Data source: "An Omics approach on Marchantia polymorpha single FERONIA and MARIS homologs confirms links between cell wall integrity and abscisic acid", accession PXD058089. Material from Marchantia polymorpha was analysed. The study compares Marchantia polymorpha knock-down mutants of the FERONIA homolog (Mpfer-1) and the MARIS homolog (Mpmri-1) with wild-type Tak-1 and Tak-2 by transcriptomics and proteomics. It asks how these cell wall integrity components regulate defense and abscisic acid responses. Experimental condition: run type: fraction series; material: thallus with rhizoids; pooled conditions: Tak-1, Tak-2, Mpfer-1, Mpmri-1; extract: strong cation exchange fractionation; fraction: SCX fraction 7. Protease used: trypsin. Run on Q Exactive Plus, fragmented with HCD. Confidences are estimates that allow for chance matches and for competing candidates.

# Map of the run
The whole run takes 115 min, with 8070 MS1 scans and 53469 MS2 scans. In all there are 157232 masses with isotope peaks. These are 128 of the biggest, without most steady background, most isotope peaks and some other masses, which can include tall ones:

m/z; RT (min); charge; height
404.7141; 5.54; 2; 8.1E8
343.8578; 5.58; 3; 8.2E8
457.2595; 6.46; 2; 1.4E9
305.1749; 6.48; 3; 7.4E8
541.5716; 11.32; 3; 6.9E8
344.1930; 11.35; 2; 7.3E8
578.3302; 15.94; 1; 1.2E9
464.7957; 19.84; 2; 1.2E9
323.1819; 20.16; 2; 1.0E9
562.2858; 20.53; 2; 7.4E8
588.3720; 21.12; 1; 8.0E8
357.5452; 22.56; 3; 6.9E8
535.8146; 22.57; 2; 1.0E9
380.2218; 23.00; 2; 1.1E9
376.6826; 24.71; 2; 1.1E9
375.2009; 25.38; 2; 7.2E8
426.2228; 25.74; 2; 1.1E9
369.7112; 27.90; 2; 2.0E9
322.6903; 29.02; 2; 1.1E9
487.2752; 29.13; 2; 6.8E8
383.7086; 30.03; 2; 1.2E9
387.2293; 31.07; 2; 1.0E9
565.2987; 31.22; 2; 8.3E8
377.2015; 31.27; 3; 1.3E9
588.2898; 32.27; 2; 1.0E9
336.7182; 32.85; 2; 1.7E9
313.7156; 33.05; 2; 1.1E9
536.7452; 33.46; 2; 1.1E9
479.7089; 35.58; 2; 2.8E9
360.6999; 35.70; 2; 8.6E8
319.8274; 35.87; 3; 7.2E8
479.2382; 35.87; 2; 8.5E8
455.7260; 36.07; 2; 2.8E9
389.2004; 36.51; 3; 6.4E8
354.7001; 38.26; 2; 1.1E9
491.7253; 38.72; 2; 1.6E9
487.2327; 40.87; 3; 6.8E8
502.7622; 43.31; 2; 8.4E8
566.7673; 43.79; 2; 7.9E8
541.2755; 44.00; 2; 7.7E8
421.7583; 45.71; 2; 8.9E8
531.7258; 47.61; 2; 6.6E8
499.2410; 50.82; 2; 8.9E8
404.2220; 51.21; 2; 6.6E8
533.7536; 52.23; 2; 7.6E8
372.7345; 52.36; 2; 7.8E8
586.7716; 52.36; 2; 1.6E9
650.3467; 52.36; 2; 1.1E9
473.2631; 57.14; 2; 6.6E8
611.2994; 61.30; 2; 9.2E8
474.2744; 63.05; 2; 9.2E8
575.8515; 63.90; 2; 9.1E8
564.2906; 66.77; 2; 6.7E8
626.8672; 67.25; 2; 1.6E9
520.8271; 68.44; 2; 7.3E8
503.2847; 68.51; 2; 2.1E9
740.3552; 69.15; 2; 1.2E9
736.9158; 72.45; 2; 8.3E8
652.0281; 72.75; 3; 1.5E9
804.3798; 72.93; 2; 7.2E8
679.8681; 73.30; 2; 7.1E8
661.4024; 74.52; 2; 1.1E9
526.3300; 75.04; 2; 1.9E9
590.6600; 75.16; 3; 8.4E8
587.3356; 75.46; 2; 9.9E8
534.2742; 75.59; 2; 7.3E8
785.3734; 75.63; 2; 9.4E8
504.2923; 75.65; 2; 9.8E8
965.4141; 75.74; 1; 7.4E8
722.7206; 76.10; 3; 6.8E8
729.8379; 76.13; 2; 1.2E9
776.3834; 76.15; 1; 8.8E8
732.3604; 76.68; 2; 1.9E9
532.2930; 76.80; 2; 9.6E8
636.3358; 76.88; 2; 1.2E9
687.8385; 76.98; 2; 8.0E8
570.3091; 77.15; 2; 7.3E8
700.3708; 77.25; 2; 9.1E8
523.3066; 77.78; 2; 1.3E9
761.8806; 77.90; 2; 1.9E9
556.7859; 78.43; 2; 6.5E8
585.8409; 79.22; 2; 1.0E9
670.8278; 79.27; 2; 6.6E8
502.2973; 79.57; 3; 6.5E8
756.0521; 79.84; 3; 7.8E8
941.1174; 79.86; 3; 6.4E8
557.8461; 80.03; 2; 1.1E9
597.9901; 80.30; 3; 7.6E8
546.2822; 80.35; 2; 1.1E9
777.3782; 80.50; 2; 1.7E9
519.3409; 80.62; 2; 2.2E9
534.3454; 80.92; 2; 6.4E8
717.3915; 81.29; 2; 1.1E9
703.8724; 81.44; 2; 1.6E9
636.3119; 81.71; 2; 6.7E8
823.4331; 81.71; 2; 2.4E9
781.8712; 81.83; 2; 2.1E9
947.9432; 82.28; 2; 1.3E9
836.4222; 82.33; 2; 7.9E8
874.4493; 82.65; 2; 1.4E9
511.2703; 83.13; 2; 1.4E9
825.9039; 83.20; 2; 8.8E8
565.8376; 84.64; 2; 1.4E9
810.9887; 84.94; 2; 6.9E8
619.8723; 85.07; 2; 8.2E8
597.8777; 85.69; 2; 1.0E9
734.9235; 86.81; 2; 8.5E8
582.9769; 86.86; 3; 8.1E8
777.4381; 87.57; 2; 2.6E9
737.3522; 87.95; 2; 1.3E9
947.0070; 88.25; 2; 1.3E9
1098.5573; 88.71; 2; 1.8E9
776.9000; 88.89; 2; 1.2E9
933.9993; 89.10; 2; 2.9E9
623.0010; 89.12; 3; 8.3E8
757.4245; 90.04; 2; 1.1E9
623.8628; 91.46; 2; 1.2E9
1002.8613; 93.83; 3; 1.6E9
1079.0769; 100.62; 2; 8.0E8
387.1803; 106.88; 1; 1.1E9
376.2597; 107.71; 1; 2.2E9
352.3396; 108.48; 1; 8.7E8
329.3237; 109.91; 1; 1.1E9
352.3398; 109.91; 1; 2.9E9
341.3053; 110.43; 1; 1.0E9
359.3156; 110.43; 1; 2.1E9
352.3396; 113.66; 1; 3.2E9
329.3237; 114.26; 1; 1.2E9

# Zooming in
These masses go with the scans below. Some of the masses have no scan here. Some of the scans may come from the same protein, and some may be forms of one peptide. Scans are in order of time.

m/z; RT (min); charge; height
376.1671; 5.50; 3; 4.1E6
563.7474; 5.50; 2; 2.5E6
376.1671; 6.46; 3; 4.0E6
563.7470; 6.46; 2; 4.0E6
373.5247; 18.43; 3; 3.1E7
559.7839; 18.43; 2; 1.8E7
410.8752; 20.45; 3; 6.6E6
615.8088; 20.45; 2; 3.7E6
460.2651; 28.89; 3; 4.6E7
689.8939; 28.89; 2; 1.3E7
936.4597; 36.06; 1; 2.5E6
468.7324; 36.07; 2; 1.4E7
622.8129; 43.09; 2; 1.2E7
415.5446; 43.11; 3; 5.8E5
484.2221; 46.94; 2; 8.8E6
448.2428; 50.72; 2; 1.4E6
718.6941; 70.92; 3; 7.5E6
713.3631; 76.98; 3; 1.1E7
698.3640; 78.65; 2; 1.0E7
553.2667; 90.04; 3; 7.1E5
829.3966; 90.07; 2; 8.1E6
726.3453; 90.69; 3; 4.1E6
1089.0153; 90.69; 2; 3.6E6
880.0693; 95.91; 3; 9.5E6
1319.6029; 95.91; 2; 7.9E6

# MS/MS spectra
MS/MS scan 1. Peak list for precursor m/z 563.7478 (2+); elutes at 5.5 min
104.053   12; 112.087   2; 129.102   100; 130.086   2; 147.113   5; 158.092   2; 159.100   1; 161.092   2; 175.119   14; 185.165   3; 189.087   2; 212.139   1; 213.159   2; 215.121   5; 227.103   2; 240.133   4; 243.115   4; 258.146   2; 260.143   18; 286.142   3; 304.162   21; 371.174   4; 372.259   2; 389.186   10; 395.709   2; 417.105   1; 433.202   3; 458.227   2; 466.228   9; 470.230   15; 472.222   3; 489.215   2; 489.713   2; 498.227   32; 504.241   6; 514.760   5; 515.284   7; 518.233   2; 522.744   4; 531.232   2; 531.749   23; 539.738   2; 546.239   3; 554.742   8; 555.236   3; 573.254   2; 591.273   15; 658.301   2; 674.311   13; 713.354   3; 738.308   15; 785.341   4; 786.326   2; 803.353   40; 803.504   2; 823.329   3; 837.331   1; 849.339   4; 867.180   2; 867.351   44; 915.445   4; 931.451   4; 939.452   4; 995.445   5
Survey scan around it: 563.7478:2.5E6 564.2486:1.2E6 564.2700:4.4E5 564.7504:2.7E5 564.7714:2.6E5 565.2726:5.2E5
Ranking:
1. MKEM[Oxidation]SAEER - 0.99
Matched peaks: 104.053 imm. M; 112.087 imm. R-NH3; 158.092 y_1-NH3+; 175.119 y_1+; 240.133 internal KE-H2O; 243.115 b_2-NH3+; 258.146 internal KE; 260.143 b_2+; 304.162 y_2+; 371.174 b_3-H2O+; 389.186 b_3+; 433.202 y_3+; 466.228 y_8-CH4SO++; 472.222 b_4-CH4SO+; 489.713 y_8-NH3++; 498.227 y_8++; 504.241 y_4+; 531.749 prec-CH4SO++; 554.742 prec-H2O++; 555.236 prec-NH3++; 591.273 y_5+; 674.311 y_6-CH4SO+; 738.308 y_6+; 803.353 y_7-CH4SO+; 823.329 b_7+; 849.339 y_7-H2O+; 867.351 y_7+; 931.451 y_8-CH4SO+; 995.445 y_8+

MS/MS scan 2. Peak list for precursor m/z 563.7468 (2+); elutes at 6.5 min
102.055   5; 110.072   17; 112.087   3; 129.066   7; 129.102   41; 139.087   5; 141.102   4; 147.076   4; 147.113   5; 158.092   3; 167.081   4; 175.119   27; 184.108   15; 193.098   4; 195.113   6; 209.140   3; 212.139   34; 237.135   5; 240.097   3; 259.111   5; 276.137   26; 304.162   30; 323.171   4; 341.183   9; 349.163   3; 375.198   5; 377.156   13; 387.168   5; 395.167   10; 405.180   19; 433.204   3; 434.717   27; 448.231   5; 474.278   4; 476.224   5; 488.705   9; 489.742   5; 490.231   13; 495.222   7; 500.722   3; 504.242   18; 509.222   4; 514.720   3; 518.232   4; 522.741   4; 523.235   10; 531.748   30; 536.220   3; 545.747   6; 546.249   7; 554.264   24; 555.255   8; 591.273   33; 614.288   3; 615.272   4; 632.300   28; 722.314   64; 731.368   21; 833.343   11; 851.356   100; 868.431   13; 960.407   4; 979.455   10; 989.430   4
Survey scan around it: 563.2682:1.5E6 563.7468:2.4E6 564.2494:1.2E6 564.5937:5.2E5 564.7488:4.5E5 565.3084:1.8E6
The same precursor as scan 1. A modification may sit on another residue here, which would move the fragments between the two sites. Shared peaks include that scan's y_1+, y_2+, y_3+, y_4+ and y_5+.
Ranking:
1. M[Oxidation]KEMSAEER - 0.99
Matched peaks: 102.055 imm. E; 112.087 imm. R-NH3; 158.092 y_1-NH3+; 175.119 y_1+; 212.139 b_2-CH4SO+; 259.111 b_2-NH3+; 276.137 b_2+; 304.162 y_2+; 341.183 b_3-CH4SO+; 387.168 b_3-H2O+; 405.180 b_3+; 433.204 y_3+; 490.231 y_8++; 504.242 y_4+; 531.748 prec-CH4SO++; 536.220 b_4+; 591.273 y_5+; 722.314 y_6+; 833.343 y_7-H2O+; 851.356 y_7+; 979.455 y_8+

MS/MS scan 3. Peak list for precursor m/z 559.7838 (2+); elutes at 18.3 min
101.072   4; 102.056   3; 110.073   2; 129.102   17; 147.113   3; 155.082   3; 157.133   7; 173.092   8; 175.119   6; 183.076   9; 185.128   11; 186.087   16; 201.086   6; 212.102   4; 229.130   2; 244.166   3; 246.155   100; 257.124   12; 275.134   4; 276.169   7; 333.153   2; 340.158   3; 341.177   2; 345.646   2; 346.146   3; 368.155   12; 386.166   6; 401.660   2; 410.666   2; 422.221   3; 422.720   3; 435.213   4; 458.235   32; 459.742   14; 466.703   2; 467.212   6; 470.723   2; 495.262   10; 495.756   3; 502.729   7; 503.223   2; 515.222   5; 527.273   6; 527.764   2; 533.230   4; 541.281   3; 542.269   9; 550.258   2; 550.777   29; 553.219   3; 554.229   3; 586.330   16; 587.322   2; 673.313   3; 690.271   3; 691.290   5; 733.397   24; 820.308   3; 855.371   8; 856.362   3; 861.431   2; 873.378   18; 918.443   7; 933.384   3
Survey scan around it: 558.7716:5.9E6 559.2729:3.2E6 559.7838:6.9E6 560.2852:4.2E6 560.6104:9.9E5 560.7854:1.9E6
Ranking:
1. EAGQFKPDAR - 0.99
Matched peaks: 102.056 a_1+; 173.092 a_2+; 175.119 y_1+; 183.076 b_2-H2O+; 186.087 internal GQ; 201.086 b_2+; 229.130 y_2-NH3+; 246.155 y_2+; 257.124 internal AGQ; 276.169 internal FK; 333.153 internal GQF; 368.155 b_4-H2O+; 386.166 b_4+; 422.720 y_7-NH3++; 458.235 y_4+; 459.742 y_8++; 495.262 y_9++; 515.222 b_5-H2O+; 533.230 b_5+; 550.777 prec-H2O++; 586.330 y_5+; 733.397 y_6+

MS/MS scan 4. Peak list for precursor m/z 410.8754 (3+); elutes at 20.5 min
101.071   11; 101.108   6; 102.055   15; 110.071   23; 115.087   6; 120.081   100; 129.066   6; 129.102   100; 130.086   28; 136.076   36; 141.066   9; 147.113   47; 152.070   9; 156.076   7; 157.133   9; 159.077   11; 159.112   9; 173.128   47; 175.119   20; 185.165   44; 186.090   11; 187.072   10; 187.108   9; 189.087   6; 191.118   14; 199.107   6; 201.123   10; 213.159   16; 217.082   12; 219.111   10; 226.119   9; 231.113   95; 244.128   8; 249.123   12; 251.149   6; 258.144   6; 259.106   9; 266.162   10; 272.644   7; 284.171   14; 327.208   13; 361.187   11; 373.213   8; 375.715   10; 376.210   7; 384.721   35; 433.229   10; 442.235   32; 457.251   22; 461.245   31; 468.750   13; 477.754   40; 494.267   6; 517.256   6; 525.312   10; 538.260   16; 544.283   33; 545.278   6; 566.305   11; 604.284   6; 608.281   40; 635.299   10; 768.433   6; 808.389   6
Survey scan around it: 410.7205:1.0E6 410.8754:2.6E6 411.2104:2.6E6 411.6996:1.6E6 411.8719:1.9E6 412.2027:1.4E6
Ranking:
1. EFADDKQLHK - 0.99
Matched peaks: 101.071 imm. Q; 101.108 imm. K; 102.055 a_1+; 110.071 imm. H; 120.081 imm. F; 129.102 y_1-H2O+; 130.086 y_1-NH3+; 147.113 y_1+; 249.123 a_2+; 259.106 b_2-H2O+; 266.162 y_2-H2O+; 284.171 y_2+; 327.208 y_5++; 375.715 y_6-H2O++; 376.210 y_6-NH3++; 384.721 y_6++; 433.229 y_7-H2O++; 442.235 y_7++; 468.750 y_8-H2O++; 477.754 y_8++; 525.312 y_4+; 768.433 y_6+

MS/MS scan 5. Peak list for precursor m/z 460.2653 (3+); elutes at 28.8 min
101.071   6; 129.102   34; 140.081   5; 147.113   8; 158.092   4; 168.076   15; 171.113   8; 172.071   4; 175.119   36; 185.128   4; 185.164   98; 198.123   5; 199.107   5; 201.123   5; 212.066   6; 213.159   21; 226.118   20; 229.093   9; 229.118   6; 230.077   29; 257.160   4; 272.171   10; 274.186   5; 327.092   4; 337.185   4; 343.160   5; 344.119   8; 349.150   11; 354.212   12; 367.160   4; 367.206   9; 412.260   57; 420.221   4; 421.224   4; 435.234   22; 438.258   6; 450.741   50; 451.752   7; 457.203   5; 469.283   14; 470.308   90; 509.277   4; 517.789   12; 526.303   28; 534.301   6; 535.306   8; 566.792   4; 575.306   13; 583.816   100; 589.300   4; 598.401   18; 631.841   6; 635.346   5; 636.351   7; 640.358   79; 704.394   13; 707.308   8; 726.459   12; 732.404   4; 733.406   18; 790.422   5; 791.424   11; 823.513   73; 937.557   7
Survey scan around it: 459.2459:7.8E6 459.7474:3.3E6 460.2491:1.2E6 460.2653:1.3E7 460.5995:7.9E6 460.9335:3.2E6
Ranking:
1. VLDNNPQKPVVR - 0.99
Matched peaks: 101.071 imm. Q; 158.092 y_1-NH3+; 175.119 y_1+; 185.164 a_2+; 198.123 internal PQ-CO; 201.123 internal LD-CO; 213.159 b_2+; 226.118 internal PQ; 229.093 internal NN; 229.118 internal LD; 230.077 internal DN; 257.160 y_2-NH3+; 274.186 y_2+; 343.160 internal LDN; 344.119 internal DNN; 354.212 internal PQK; 412.260 y_7++; 457.203 internal LDNN; 469.283 y_8++; 470.308 y_4+; 517.789 y_9-NH3++; 526.303 y_9++; 575.306 y_10-NH3++; 583.816 y_10++; 598.401 y_5+; 631.841 y_11-NH3++; 640.358 y_11++; 726.459 y_6+; 823.513 y_7+; 937.557 y_8+
Looks chimeric with: QGPTVYPR, charge 2, m/z 459.25; its peaks: 272.171 y_2+; 435.234 y_3+; 534.301 y_4+; 635.346 y_5+; 732.404 y_6+

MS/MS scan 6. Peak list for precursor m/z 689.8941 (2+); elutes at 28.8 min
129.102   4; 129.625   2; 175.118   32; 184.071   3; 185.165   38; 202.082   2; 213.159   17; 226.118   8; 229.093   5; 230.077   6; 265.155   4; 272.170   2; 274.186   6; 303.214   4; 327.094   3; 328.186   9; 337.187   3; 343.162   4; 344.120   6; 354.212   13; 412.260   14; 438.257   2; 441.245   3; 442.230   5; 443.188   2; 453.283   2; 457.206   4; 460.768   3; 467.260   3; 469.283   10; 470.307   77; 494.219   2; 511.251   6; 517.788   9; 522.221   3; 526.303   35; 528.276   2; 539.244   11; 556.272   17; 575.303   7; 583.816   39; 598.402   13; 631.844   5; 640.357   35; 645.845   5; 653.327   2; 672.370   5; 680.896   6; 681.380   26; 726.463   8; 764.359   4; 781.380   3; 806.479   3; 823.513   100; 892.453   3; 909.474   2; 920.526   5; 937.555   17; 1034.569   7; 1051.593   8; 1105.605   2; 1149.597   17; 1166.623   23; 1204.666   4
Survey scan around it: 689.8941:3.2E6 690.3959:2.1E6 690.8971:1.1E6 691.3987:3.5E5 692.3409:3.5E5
The same neutral mass as scan 5, in a different charge state and at about the same time. The peaks in common include that scan's y_6+, y_7+, y_7++, y_8+, y_8++, y_9++, y_10++ and y_11++.
Ranking:
1. VLDNNPQKPVVR - 0.99
Matched peaks: 175.118 y_1+; 185.165 a_2+; 202.082 internal DN-CO; 213.159 b_2+; 226.118 internal PQ; 229.093 internal NN; 230.077 internal DN; 274.186 y_2+; 328.186 b_3+; 343.162 internal LDN; 344.120 internal DNN; 354.212 internal PQK; 412.260 y_7++; 442.230 b_4+; 453.283 y_4-NH3+; 457.206 internal LDNN; 460.768 y_8-NH3++; 469.283 y_8++; 470.307 y_4+; 517.788 y_9-NH3++; 526.303 y_9++; 528.276 a_5+; 539.244 b_5-NH3+; 556.272 b_5+; 575.303 y_10-NH3++; 583.816 y_10++; 598.402 y_5+; 631.844 y_11-NH3++; 640.357 y_11++; 653.327 b_6+; 681.380 prec-NH3++; 726.463 y_6+; 764.359 b_7-NH3+; 781.380 b_7+; 806.479 y_7-NH3+; 823.513 y_7+; 892.453 b_8-NH3+; 909.474 b_8+; 920.526 y_8-NH3+; 937.555 y_8+; 1034.569 y_9-NH3+; 1051.593 y_9+; 1105.605 b_10+; 1149.597 y_10-NH3+; 1166.623 y_10+; 1204.666 b_11+

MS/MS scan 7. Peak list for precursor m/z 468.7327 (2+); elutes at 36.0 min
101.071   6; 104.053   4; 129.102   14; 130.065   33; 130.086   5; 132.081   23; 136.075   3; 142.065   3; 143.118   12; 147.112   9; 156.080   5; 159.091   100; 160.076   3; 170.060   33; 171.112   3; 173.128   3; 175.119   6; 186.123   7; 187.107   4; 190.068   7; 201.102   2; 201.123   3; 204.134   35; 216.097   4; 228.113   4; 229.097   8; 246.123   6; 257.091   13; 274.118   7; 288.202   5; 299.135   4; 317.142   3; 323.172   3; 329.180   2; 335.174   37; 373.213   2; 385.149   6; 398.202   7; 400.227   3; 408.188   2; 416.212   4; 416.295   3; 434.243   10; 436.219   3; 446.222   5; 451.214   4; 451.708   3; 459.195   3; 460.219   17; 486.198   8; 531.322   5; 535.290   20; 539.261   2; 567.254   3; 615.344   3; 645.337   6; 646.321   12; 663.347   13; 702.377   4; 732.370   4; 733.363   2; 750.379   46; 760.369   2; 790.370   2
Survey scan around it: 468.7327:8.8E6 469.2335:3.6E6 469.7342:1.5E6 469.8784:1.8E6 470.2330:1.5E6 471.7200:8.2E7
Ranking:
1. WSQTVMGK - 0.99
Matched peaks: 101.071 imm. Q; 104.053 imm. M; 129.102 y_1-H2O+; 130.086 y_1-NH3+; 147.112 y_1+; 159.091 imm. W; 173.128 internal TV-CO; 186.123 y_2-H2O+; 187.107 y_2-NH3+; 201.123 internal TV; 204.134 y_2+; 216.097 internal SQ; 246.123 a_2+; 274.118 b_2+; 323.172 y_6-H2O++; 329.180 internal QTV; 335.174 y_3+; 385.149 b_3-NH3+; 416.212 internal SQTV; 434.243 y_4+; 460.219 prec-NH3++; 486.198 b_4-NH3+; 535.290 y_5+; 645.337 y_6-H2O+; 646.321 y_6-NH3+; 663.347 y_6+; 732.370 y_7-H2O+; 750.379 y_7+

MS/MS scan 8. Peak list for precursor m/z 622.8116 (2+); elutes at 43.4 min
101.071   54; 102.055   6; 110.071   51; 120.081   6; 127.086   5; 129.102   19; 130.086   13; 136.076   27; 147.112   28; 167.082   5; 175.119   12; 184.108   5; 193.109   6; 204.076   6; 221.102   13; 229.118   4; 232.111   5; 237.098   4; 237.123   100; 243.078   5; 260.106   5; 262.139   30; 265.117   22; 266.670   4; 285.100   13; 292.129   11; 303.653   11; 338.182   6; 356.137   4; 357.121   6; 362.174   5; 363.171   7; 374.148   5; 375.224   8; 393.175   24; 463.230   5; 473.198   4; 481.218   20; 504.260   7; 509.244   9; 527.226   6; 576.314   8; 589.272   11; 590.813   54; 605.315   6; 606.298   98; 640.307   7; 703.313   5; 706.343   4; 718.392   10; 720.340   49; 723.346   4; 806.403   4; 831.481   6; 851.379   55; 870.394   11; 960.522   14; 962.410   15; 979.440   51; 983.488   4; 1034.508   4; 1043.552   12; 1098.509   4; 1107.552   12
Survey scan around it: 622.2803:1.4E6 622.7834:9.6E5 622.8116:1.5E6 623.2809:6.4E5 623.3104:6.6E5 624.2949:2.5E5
Ranking:
1. HM[Oxidation]EIITEIDK - 0.99
Matched peaks: 102.055 imm. E; 110.071 imm. H; 129.102 y_1-H2O+; 130.086 y_1-NH3+; 147.112 y_1+; 221.102 b_2-CH4SO+; 262.139 y_2+; 285.100 b_2+; 362.174 b_6-H2O++; 375.224 y_3+; 463.230 b_4-CH4SO+; 504.260 y_4+; 527.226 b_4+; 576.314 b_5-CH4SO+; 590.813 prec-CH4SO++; 605.315 y_5+; 640.307 b_5+; 718.392 y_6+; 723.346 b_6-H2O+; 806.403 b_7-CH4SO+; 831.481 y_7+; 870.394 b_7+; 960.522 y_8+; 983.488 b_8+; 1034.508 b_9-CH4SO+; 1043.552 y_9-CH4SO+; 1098.509 b_9+; 1107.552 y_9+
Looks chimeric with: TYQMNPGNYR, charge 2, m/z 622.28; its peaks: 175.119 y_1+; 265.117 b_2+; 338.182 y_2+; 393.175 b_3+; 509.244 y_4+; 606.298 y_5+; 720.340 y_6+; 851.379 y_7+; 979.440 y_8+

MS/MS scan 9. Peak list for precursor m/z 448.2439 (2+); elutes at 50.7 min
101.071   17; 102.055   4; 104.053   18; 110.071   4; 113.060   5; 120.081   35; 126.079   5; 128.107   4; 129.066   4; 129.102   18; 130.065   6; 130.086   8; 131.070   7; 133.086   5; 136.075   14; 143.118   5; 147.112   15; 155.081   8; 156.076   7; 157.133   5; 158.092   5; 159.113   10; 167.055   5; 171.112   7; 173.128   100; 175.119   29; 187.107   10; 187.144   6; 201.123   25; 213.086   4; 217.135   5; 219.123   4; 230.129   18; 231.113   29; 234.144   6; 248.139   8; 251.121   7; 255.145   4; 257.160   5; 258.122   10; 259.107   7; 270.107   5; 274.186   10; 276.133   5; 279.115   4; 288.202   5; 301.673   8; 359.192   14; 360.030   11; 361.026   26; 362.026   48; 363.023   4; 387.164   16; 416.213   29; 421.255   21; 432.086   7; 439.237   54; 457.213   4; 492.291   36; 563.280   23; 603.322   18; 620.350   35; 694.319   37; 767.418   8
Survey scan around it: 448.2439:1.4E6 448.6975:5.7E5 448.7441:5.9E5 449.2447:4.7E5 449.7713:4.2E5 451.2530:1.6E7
Ranking:
1. QFQAFVR - 0.99
Matched peaks: 101.071 a_1+; 120.081 imm. F; 158.092 y_1-NH3+; 175.119 y_1+; 248.139 a_2+; 257.160 y_2-NH3+; 258.122 b_2-H2O+; 259.107 b_2-NH3+; 274.186 y_2+; 276.133 b_2+; 387.164 b_3-NH3+; 421.255 y_3+; 439.237 prec-H2O++; 492.291 y_4+; 603.322 y_5-NH3+; 620.350 y_5+; 767.418 y_6+

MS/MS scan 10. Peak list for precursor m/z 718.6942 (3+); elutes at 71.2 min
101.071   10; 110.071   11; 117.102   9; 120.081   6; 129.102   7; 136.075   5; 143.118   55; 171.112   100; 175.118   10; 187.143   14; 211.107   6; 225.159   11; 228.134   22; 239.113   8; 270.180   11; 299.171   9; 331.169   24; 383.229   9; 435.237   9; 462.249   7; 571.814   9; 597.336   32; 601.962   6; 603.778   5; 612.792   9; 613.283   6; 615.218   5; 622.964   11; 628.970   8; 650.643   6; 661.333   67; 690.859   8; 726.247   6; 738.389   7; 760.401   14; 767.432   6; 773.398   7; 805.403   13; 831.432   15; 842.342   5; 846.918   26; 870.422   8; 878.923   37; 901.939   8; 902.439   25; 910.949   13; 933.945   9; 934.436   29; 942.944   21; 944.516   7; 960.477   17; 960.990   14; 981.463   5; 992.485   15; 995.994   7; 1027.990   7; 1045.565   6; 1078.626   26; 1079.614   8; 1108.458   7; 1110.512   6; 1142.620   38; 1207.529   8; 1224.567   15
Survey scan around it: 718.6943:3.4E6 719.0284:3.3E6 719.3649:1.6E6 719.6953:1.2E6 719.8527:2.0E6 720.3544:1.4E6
Ranking:
1. VAVQM[Oxidation]NDTHPTLAVPELM[Oxidation]R - 0.99
Matched peaks: 101.071 imm. Q; 110.071 imm. H; 143.118 a_2+; 171.112 b_2+; 175.118 y_1+; 228.134 internal VQ; 239.113 internal TH; 270.180 b_3+; 299.171 y_5-CH4SO++; 331.169 y_5++; 383.229 internal PTLA; 435.237 y_3+; 571.814 y_10++; 597.336 y_5-CH4SO+; 628.970 y_16+++; 661.333 y_5+; 690.859 y_12++; 760.401 y_6+; 773.398 y_14-CH4SO++; 805.403 y_14++; 831.432 y_7+; 846.918 y_15-CH4SO++; 878.923 y_15++; 910.949 y_16-CH4SO++; 933.945 y_16-H2O++; 934.436 y_16-NH3++; 942.944 y_16++; 944.516 y_8+; 960.477 y_17-CH4SO++; 981.463 b_18-H2O++; 992.485 y_17++; 1027.990 y_18++; 1045.565 y_9+; 1078.626 y_10-CH4SO+; 1142.620 y_10+

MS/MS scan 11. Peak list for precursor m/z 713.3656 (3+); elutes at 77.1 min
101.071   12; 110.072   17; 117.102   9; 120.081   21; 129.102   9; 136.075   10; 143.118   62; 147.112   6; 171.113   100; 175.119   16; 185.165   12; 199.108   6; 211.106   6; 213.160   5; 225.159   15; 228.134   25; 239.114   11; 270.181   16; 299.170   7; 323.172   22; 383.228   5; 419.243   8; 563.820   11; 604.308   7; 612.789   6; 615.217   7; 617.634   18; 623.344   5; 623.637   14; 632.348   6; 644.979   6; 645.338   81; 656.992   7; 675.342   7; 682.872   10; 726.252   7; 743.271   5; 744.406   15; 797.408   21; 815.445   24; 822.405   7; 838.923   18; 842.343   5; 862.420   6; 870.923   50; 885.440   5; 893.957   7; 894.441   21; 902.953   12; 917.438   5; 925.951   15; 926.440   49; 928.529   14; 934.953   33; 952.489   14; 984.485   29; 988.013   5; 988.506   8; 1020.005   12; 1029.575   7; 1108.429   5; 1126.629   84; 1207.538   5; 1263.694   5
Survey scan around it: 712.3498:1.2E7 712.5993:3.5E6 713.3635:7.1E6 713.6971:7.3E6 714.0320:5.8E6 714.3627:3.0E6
Relative to scan 10, this peptide measures about 15.99 Da lighter. Recurring here: scan 10's b_2+, b_3+ and y_1+. Moved by the same mass, divided by the ion's charge: that scan's y_3+ to 419.243, y_5+ to 645.338, y_5++ to 323.172, y_6+ to 744.406, y_7+ to 815.445.
Ranking:
1. VAVQM[Oxidation]NDTHPTLAVPELMR - 0.99
Matched peaks: 101.071 imm. Q; 110.072 imm. H; 143.118 a_2+; 171.113 b_2+; 175.119 y_1+; 199.108 internal PT; 228.134 internal VQ; 239.114 internal TH; 270.181 b_3+; 299.170 internal AVQ; 323.172 y_5++; 383.228 internal PTLA; 419.243 y_3+; 563.820 y_10++; 623.344 y_11-H2O++; 623.637 y_16+++; 632.348 y_11++; 645.338 y_5+; 682.872 y_12++; 744.406 y_6+; 797.408 y_14++; 815.445 y_7+; 838.923 y_15-CH4SO++; 870.923 y_15++; 902.953 y_16-CH4SO++; 925.951 y_16-H2O++; 926.440 y_16-NH3++; 928.529 y_8+; 934.953 y_16++; 952.489 y_17-CH4SO++; 984.485 y_17++; 1020.005 y_18++; 1029.575 y_9+; 1126.629 y_10+; 1263.694 y_11+

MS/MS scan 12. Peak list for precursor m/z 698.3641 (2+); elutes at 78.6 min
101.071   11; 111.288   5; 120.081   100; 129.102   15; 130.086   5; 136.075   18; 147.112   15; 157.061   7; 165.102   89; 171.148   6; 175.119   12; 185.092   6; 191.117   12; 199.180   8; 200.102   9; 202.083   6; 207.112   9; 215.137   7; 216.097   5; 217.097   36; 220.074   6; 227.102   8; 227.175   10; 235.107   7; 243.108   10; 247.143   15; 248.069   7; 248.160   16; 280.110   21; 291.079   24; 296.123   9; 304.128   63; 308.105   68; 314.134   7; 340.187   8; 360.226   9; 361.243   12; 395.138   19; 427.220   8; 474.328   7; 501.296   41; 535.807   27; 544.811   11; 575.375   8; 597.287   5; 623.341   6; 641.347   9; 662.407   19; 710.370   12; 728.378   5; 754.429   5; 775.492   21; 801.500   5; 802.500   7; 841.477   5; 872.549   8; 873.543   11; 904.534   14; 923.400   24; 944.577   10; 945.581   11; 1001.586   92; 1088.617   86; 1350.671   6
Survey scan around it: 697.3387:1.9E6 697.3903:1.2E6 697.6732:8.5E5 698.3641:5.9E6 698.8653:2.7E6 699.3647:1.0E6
Ranking:
1. FC[Carbamidomethyl]SPELSTIITK - 0.99
Matched peaks: 120.081 imm. F; 129.102 y_1-H2O+; 130.086 y_1-NH3+; 147.112 y_1+; 185.092 internal SP; 199.180 internal II-CO; 215.137 internal TI; 220.074 internal C[Carbamidomethyl]S-CO; 227.102 internal PE; 227.175 internal II; 248.069 internal C[Carbamidomethyl]S; 248.160 y_2+; 280.110 a_2+; 296.123 internal SPE-H2O; 308.105 b_2+; 314.134 internal SPE; 340.187 internal PEL; 361.243 y_3+; 395.138 b_3+; 427.220 internal SPEL; 474.328 y_4+; 501.296 y_9++; 535.807 y_10-H2O++; 544.811 y_10++; 575.375 y_5+; 641.347 internal PELSTI; 662.407 y_6+; 775.492 y_7+; 904.534 y_8+; 1001.586 y_9+; 1088.617 y_10+

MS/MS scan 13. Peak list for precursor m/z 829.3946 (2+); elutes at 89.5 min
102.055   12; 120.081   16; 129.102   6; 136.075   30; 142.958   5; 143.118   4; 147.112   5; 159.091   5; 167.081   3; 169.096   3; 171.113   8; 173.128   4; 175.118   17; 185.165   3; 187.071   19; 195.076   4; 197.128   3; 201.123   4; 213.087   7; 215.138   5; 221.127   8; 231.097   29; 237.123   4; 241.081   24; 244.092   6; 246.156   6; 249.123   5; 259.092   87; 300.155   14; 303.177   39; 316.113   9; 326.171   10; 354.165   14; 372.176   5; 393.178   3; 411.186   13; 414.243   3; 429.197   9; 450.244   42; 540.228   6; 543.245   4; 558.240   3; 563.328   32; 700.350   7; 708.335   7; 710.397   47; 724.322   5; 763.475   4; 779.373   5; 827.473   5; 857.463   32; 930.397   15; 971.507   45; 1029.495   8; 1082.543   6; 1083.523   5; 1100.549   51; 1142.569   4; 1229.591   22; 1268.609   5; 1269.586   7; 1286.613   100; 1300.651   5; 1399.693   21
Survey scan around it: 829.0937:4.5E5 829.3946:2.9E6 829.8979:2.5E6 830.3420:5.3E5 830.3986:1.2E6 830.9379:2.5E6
Ranking:
1. EEIGEENFFLFGAR - 0.99
Matched peaks: 102.055 a_1+; 120.081 imm. F; 143.118 internal IG-CO; 171.113 internal IG; 175.118 y_1+; 187.071 internal GE; 231.097 a_2+; 241.081 b_2-H2O+; 244.092 internal EN; 246.156 y_2+; 259.092 b_2+; 300.155 internal EIG; 303.177 y_3+; 316.113 internal GEE; 354.165 b_3-H2O+; 372.176 b_3+; 411.186 b_4-H2O+; 429.197 b_4+; 450.244 y_4+; 540.228 b_5-H2O+; 558.240 b_5+; 563.328 y_5+; 700.350 y_12++; 710.397 y_6+; 857.463 y_7+; 971.507 y_8+; 1082.543 y_9-H2O+; 1083.523 y_9-NH3+; 1100.549 y_9+; 1229.591 y_10+; 1268.609 y_11-H2O+; 1269.586 y_11-NH3+; 1286.613 y_11+; 1399.693 y_12+

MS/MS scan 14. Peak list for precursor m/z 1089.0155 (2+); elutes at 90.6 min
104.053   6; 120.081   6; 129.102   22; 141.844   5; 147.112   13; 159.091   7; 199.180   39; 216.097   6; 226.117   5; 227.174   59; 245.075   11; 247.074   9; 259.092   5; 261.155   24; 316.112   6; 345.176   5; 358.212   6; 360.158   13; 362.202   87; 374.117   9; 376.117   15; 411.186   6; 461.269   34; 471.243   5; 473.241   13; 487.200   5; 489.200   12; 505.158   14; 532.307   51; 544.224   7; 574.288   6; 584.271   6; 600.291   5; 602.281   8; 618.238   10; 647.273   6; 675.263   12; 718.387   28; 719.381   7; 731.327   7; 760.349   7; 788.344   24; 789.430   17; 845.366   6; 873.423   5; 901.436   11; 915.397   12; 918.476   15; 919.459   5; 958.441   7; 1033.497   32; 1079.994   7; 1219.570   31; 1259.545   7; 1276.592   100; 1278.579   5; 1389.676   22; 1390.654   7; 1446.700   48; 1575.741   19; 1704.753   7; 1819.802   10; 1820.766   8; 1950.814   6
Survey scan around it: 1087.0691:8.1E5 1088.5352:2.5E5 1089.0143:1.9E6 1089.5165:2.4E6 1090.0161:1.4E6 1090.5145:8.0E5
Ranking:
1. ILMDEEGLGWDEAWAVTNK - 0.99
Matched peaks: 104.053 imm. M; 129.102 y_1-H2O+; 147.112 y_1+; 159.091 imm. W; 199.180 a_2+; 216.097 internal TN; 227.174 b_2+; 245.075 internal DE; 247.074 internal MD; 259.092 internal EE; 261.155 y_2+; 316.112 internal EEG; 345.176 y_3-NH3+; 358.212 b_3+; 360.158 internal LMD; 362.202 y_3+; 374.117 internal DEE; 376.117 internal MDE; 461.269 y_4+; 473.241 b_4+; 489.200 internal LMDE; 505.158 internal MDEE; 532.307 y_5+; 574.288 a_5+; 584.271 b_5-H2O+; 602.281 b_5+; 718.387 y_6+; 731.327 b_6+; 760.349 a_7+; 788.344 b_7+; 789.430 y_7+; 901.436 b_8+; 918.476 y_8+; 958.441 b_9+; 1033.497 y_9+; 1079.994 prec-H2O++; 1219.570 y_10+; 1259.545 b_11+; 1276.592 y_11+; 1389.676 y_12+; 1446.700 y_13+; 1575.741 y_14+; 1704.753 y_15+; 1819.802 y_16+

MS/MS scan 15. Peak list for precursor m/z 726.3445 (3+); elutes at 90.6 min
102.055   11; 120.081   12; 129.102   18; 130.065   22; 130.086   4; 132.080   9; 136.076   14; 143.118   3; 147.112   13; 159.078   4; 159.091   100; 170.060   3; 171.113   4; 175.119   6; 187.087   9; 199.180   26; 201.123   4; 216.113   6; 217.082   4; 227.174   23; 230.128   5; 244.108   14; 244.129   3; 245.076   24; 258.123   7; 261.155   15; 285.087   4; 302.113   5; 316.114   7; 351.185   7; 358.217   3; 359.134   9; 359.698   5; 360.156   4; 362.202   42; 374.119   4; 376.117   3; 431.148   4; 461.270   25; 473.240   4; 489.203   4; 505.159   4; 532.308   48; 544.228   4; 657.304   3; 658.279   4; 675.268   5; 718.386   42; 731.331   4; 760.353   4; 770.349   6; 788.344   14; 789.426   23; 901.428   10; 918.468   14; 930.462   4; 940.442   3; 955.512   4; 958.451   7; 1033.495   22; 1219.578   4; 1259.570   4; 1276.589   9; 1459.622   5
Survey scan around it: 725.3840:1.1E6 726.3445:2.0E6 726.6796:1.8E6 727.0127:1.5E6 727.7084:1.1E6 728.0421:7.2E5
Same neutral mass as scan 14, in a different charge state and at about the same time. The peaks in common include that scan's y_4+, y_5+, y_6+, y_7+, y_8+, y_9+, y_10+ and y_11+.
Ranking:
1. ILMDEEGLGWDEAWAVTNK - 0.99
Matched peaks: 102.055 imm. E; 129.102 y_1-H2O+; 130.086 y_1-NH3+; 143.118 internal GL-CO; 147.112 y_1+; 159.091 imm. W; 171.113 internal GL; 199.180 a_2+; 201.123 internal VT; 216.113 internal GW-CO; 217.082 internal DE-CO; 227.174 b_2+; 230.128 internal AW-CO; 244.108 internal GW; 244.129 y_2-NH3+; 245.076 internal DE; 258.123 internal AW; 261.155 y_2+; 302.113 internal WD; 316.114 internal EEG; 351.185 y_6-NH3++; 358.217 b_3+; 359.134 internal GWD; 359.698 y_6++; 360.156 internal LMD; 362.202 y_3+; 374.119 internal DEE; 376.117 internal MDE; 461.270 y_4+; 473.240 b_4+; 489.203 internal LMDE; 505.159 internal MDEE; 532.308 y_5+; 718.386 y_6+; 731.331 b_6+; 760.353 a_7+; 770.349 b_7-H2O+; 788.344 b_7+; 789.426 y_7+; 901.428 b_8+; 918.468 y_8+; 930.462 a_9+; 940.442 b_9-H2O+; 958.451 b_9+; 1033.495 y_9+; 1219.578 y_10+; 1259.570 b_11+; 1276.589 y_11+; 1459.622 b_13+

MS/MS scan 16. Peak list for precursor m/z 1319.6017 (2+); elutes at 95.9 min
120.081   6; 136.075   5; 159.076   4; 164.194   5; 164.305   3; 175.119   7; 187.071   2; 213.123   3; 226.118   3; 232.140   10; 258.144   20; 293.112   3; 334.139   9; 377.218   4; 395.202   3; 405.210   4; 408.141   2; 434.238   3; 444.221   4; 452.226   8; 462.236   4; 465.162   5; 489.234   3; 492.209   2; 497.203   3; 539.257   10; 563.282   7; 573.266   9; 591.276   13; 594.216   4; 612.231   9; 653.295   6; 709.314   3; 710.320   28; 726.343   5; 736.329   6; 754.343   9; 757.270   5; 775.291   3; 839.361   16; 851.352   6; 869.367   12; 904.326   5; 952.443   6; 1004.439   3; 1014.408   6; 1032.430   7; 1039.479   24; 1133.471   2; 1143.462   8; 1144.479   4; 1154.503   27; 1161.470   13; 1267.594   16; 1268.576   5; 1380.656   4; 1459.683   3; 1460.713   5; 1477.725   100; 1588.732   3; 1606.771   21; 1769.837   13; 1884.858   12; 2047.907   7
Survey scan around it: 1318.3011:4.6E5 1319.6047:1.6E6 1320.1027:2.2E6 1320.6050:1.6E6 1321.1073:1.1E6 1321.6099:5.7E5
Ranking:
1. TGVFGEYDYEPLLDSLEGNSGYGR - 0.99
Matched peaks: 120.081 imm. F; 136.075 imm. Y; 159.076 b_2+; 175.119 y_1+; 187.071 internal GE; 232.140 y_2+; 258.144 b_3+; 293.112 internal EY; 334.139 internal FGE; 377.218 a_4+; 395.202 y_3+; 405.210 b_4+; 408.141 internal EYD; 434.238 a_5+; 444.221 b_5-H2O+; 452.226 y_4+; 462.236 b_5+; 465.162 internal GEYD; 497.203 internal FGEY; 539.257 y_5+; 563.282 a_6+; 573.266 b_6-H2O+; 591.276 b_6+; 653.295 y_6+; 710.320 y_7+; 726.343 a_7+; 736.329 b_7-H2O+; 754.343 b_7+; 839.361 y_8+; 851.352 b_8-H2O+; 869.367 b_8+; 952.443 y_9+; 1004.439 a_9+; 1014.408 b_9-H2O+; 1032.430 b_9+; 1039.479 y_10+; 1133.471 a_10+; 1143.462 b_10-H2O+; 1154.503 y_11+; 1161.470 b_10+; 1267.594 y_12+; 1460.713 y_14-NH3+; 1477.725 y_14+; 1606.771 y_15+; 1769.837 y_16+; 1884.858 y_17+; 2047.907 y_18+

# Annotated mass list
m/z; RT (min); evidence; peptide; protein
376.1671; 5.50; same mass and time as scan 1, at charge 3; MKEM[Oxidation]SAEER; Alpha-1,4 glucan phosphorylase (A0A176W7D3)
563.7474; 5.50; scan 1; MKEM[Oxidation]SAEER; Alpha-1,4 glucan phosphorylase (A0A176W7D3)
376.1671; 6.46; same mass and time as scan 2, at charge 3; M[Oxidation]KEMSAEER; Alpha-1,4 glucan phosphorylase (A0A176W7D3)
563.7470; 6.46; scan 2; M[Oxidation]KEMSAEER; Alpha-1,4 glucan phosphorylase (A0A176W7D3)
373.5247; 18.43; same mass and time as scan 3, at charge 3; EAGQFKPDAR; Alpha-1,4 glucan phosphorylase (A0A176W7D3)
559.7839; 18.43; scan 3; EAGQFKPDAR; Alpha-1,4 glucan phosphorylase (A0A176W7D3)
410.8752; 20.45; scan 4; EFADDKQLHK; Alpha-1,4 glucan phosphorylase (A0A176W7D3)
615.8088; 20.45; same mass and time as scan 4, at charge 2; EFADDKQLHK; Alpha-1,4 glucan phosphorylase (A0A176W7D3)
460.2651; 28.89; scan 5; VLDNNPQKPVVR; Alpha-1,4 glucan phosphorylase (A0A176W7D3)
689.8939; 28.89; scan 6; VLDNNPQKPVVR; Alpha-1,4 glucan phosphorylase (A0A176W7D3)
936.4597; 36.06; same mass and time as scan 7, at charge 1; WSQTVMGK; Alpha-1,4 glucan phosphorylase (A0A176W7D3)
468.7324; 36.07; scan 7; WSQTVMGK; Alpha-1,4 glucan phosphorylase (A0A176W7D3)
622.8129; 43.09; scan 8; HM[Oxidation]EIITEIDK; Alpha-1,4 glucan phosphorylase (A0A176W7D3)
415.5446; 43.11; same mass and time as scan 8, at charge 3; HM[Oxidation]EIITEIDK; Alpha-1,4 glucan phosphorylase (A0A176W7D3)
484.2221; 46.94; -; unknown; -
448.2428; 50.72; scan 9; QFQAFVR; Alpha-1,4 glucan phosphorylase (A0A176W7D3)
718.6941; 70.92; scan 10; VAVQM[Oxidation]NDTHPTLAVPELM[Oxidation]R; Alpha-1,4 glucan phosphorylase (A0A176W7D3)
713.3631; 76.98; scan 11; VAVQM[Oxidation]NDTHPTLAVPELMR; Alpha-1,4 glucan phosphorylase (A0A176W7D3)
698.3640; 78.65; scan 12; FC[Carbamidomethyl]SPELSTIITK; Alpha-1,4 glucan phosphorylase (A0A176W7D3)
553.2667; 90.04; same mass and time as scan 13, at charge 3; EEIGEENFFLFGAR; Alpha-1,4 glucan phosphorylase (A0A176W7D3)
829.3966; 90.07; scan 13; EEIGEENFFLFGAR; Alpha-1,4 glucan phosphorylase (A0A176W7D3)
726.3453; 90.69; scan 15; ILMDEEGLGWDEAWAVTNK; Alpha-1,4 glucan phosphorylase (A0A176W7D3)
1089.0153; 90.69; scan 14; ILMDEEGLGWDEAWAVTNK; Alpha-1,4 glucan phosphorylase (A0A176W7D3)
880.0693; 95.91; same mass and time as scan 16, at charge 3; TGVFGEYDYEPLLDSLEGNSGYGR; Alpha-1,4 glucan phosphorylase (A0A176W7D3)
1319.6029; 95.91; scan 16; TGVFGEYDYEPLLDSLEGNSGYGR; Alpha-1,4 glucan phosphorylase (A0A176W7D3)

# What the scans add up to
- Scans 1, 2, 3, 4, 5, 6, 7, 8, 9, 10, 11, 12, 13, 14, 15 and 16: 12 peptides of Alpha-1,4 glucan phosphorylase (AXG93_1335s1250, A0A176W7D3). These scans cover residues 343-380, 397-404, 409-425, 440-451, 505-516, 535-544, 602-610, 716-729, 741-750 and 760-783 of its 849 residues.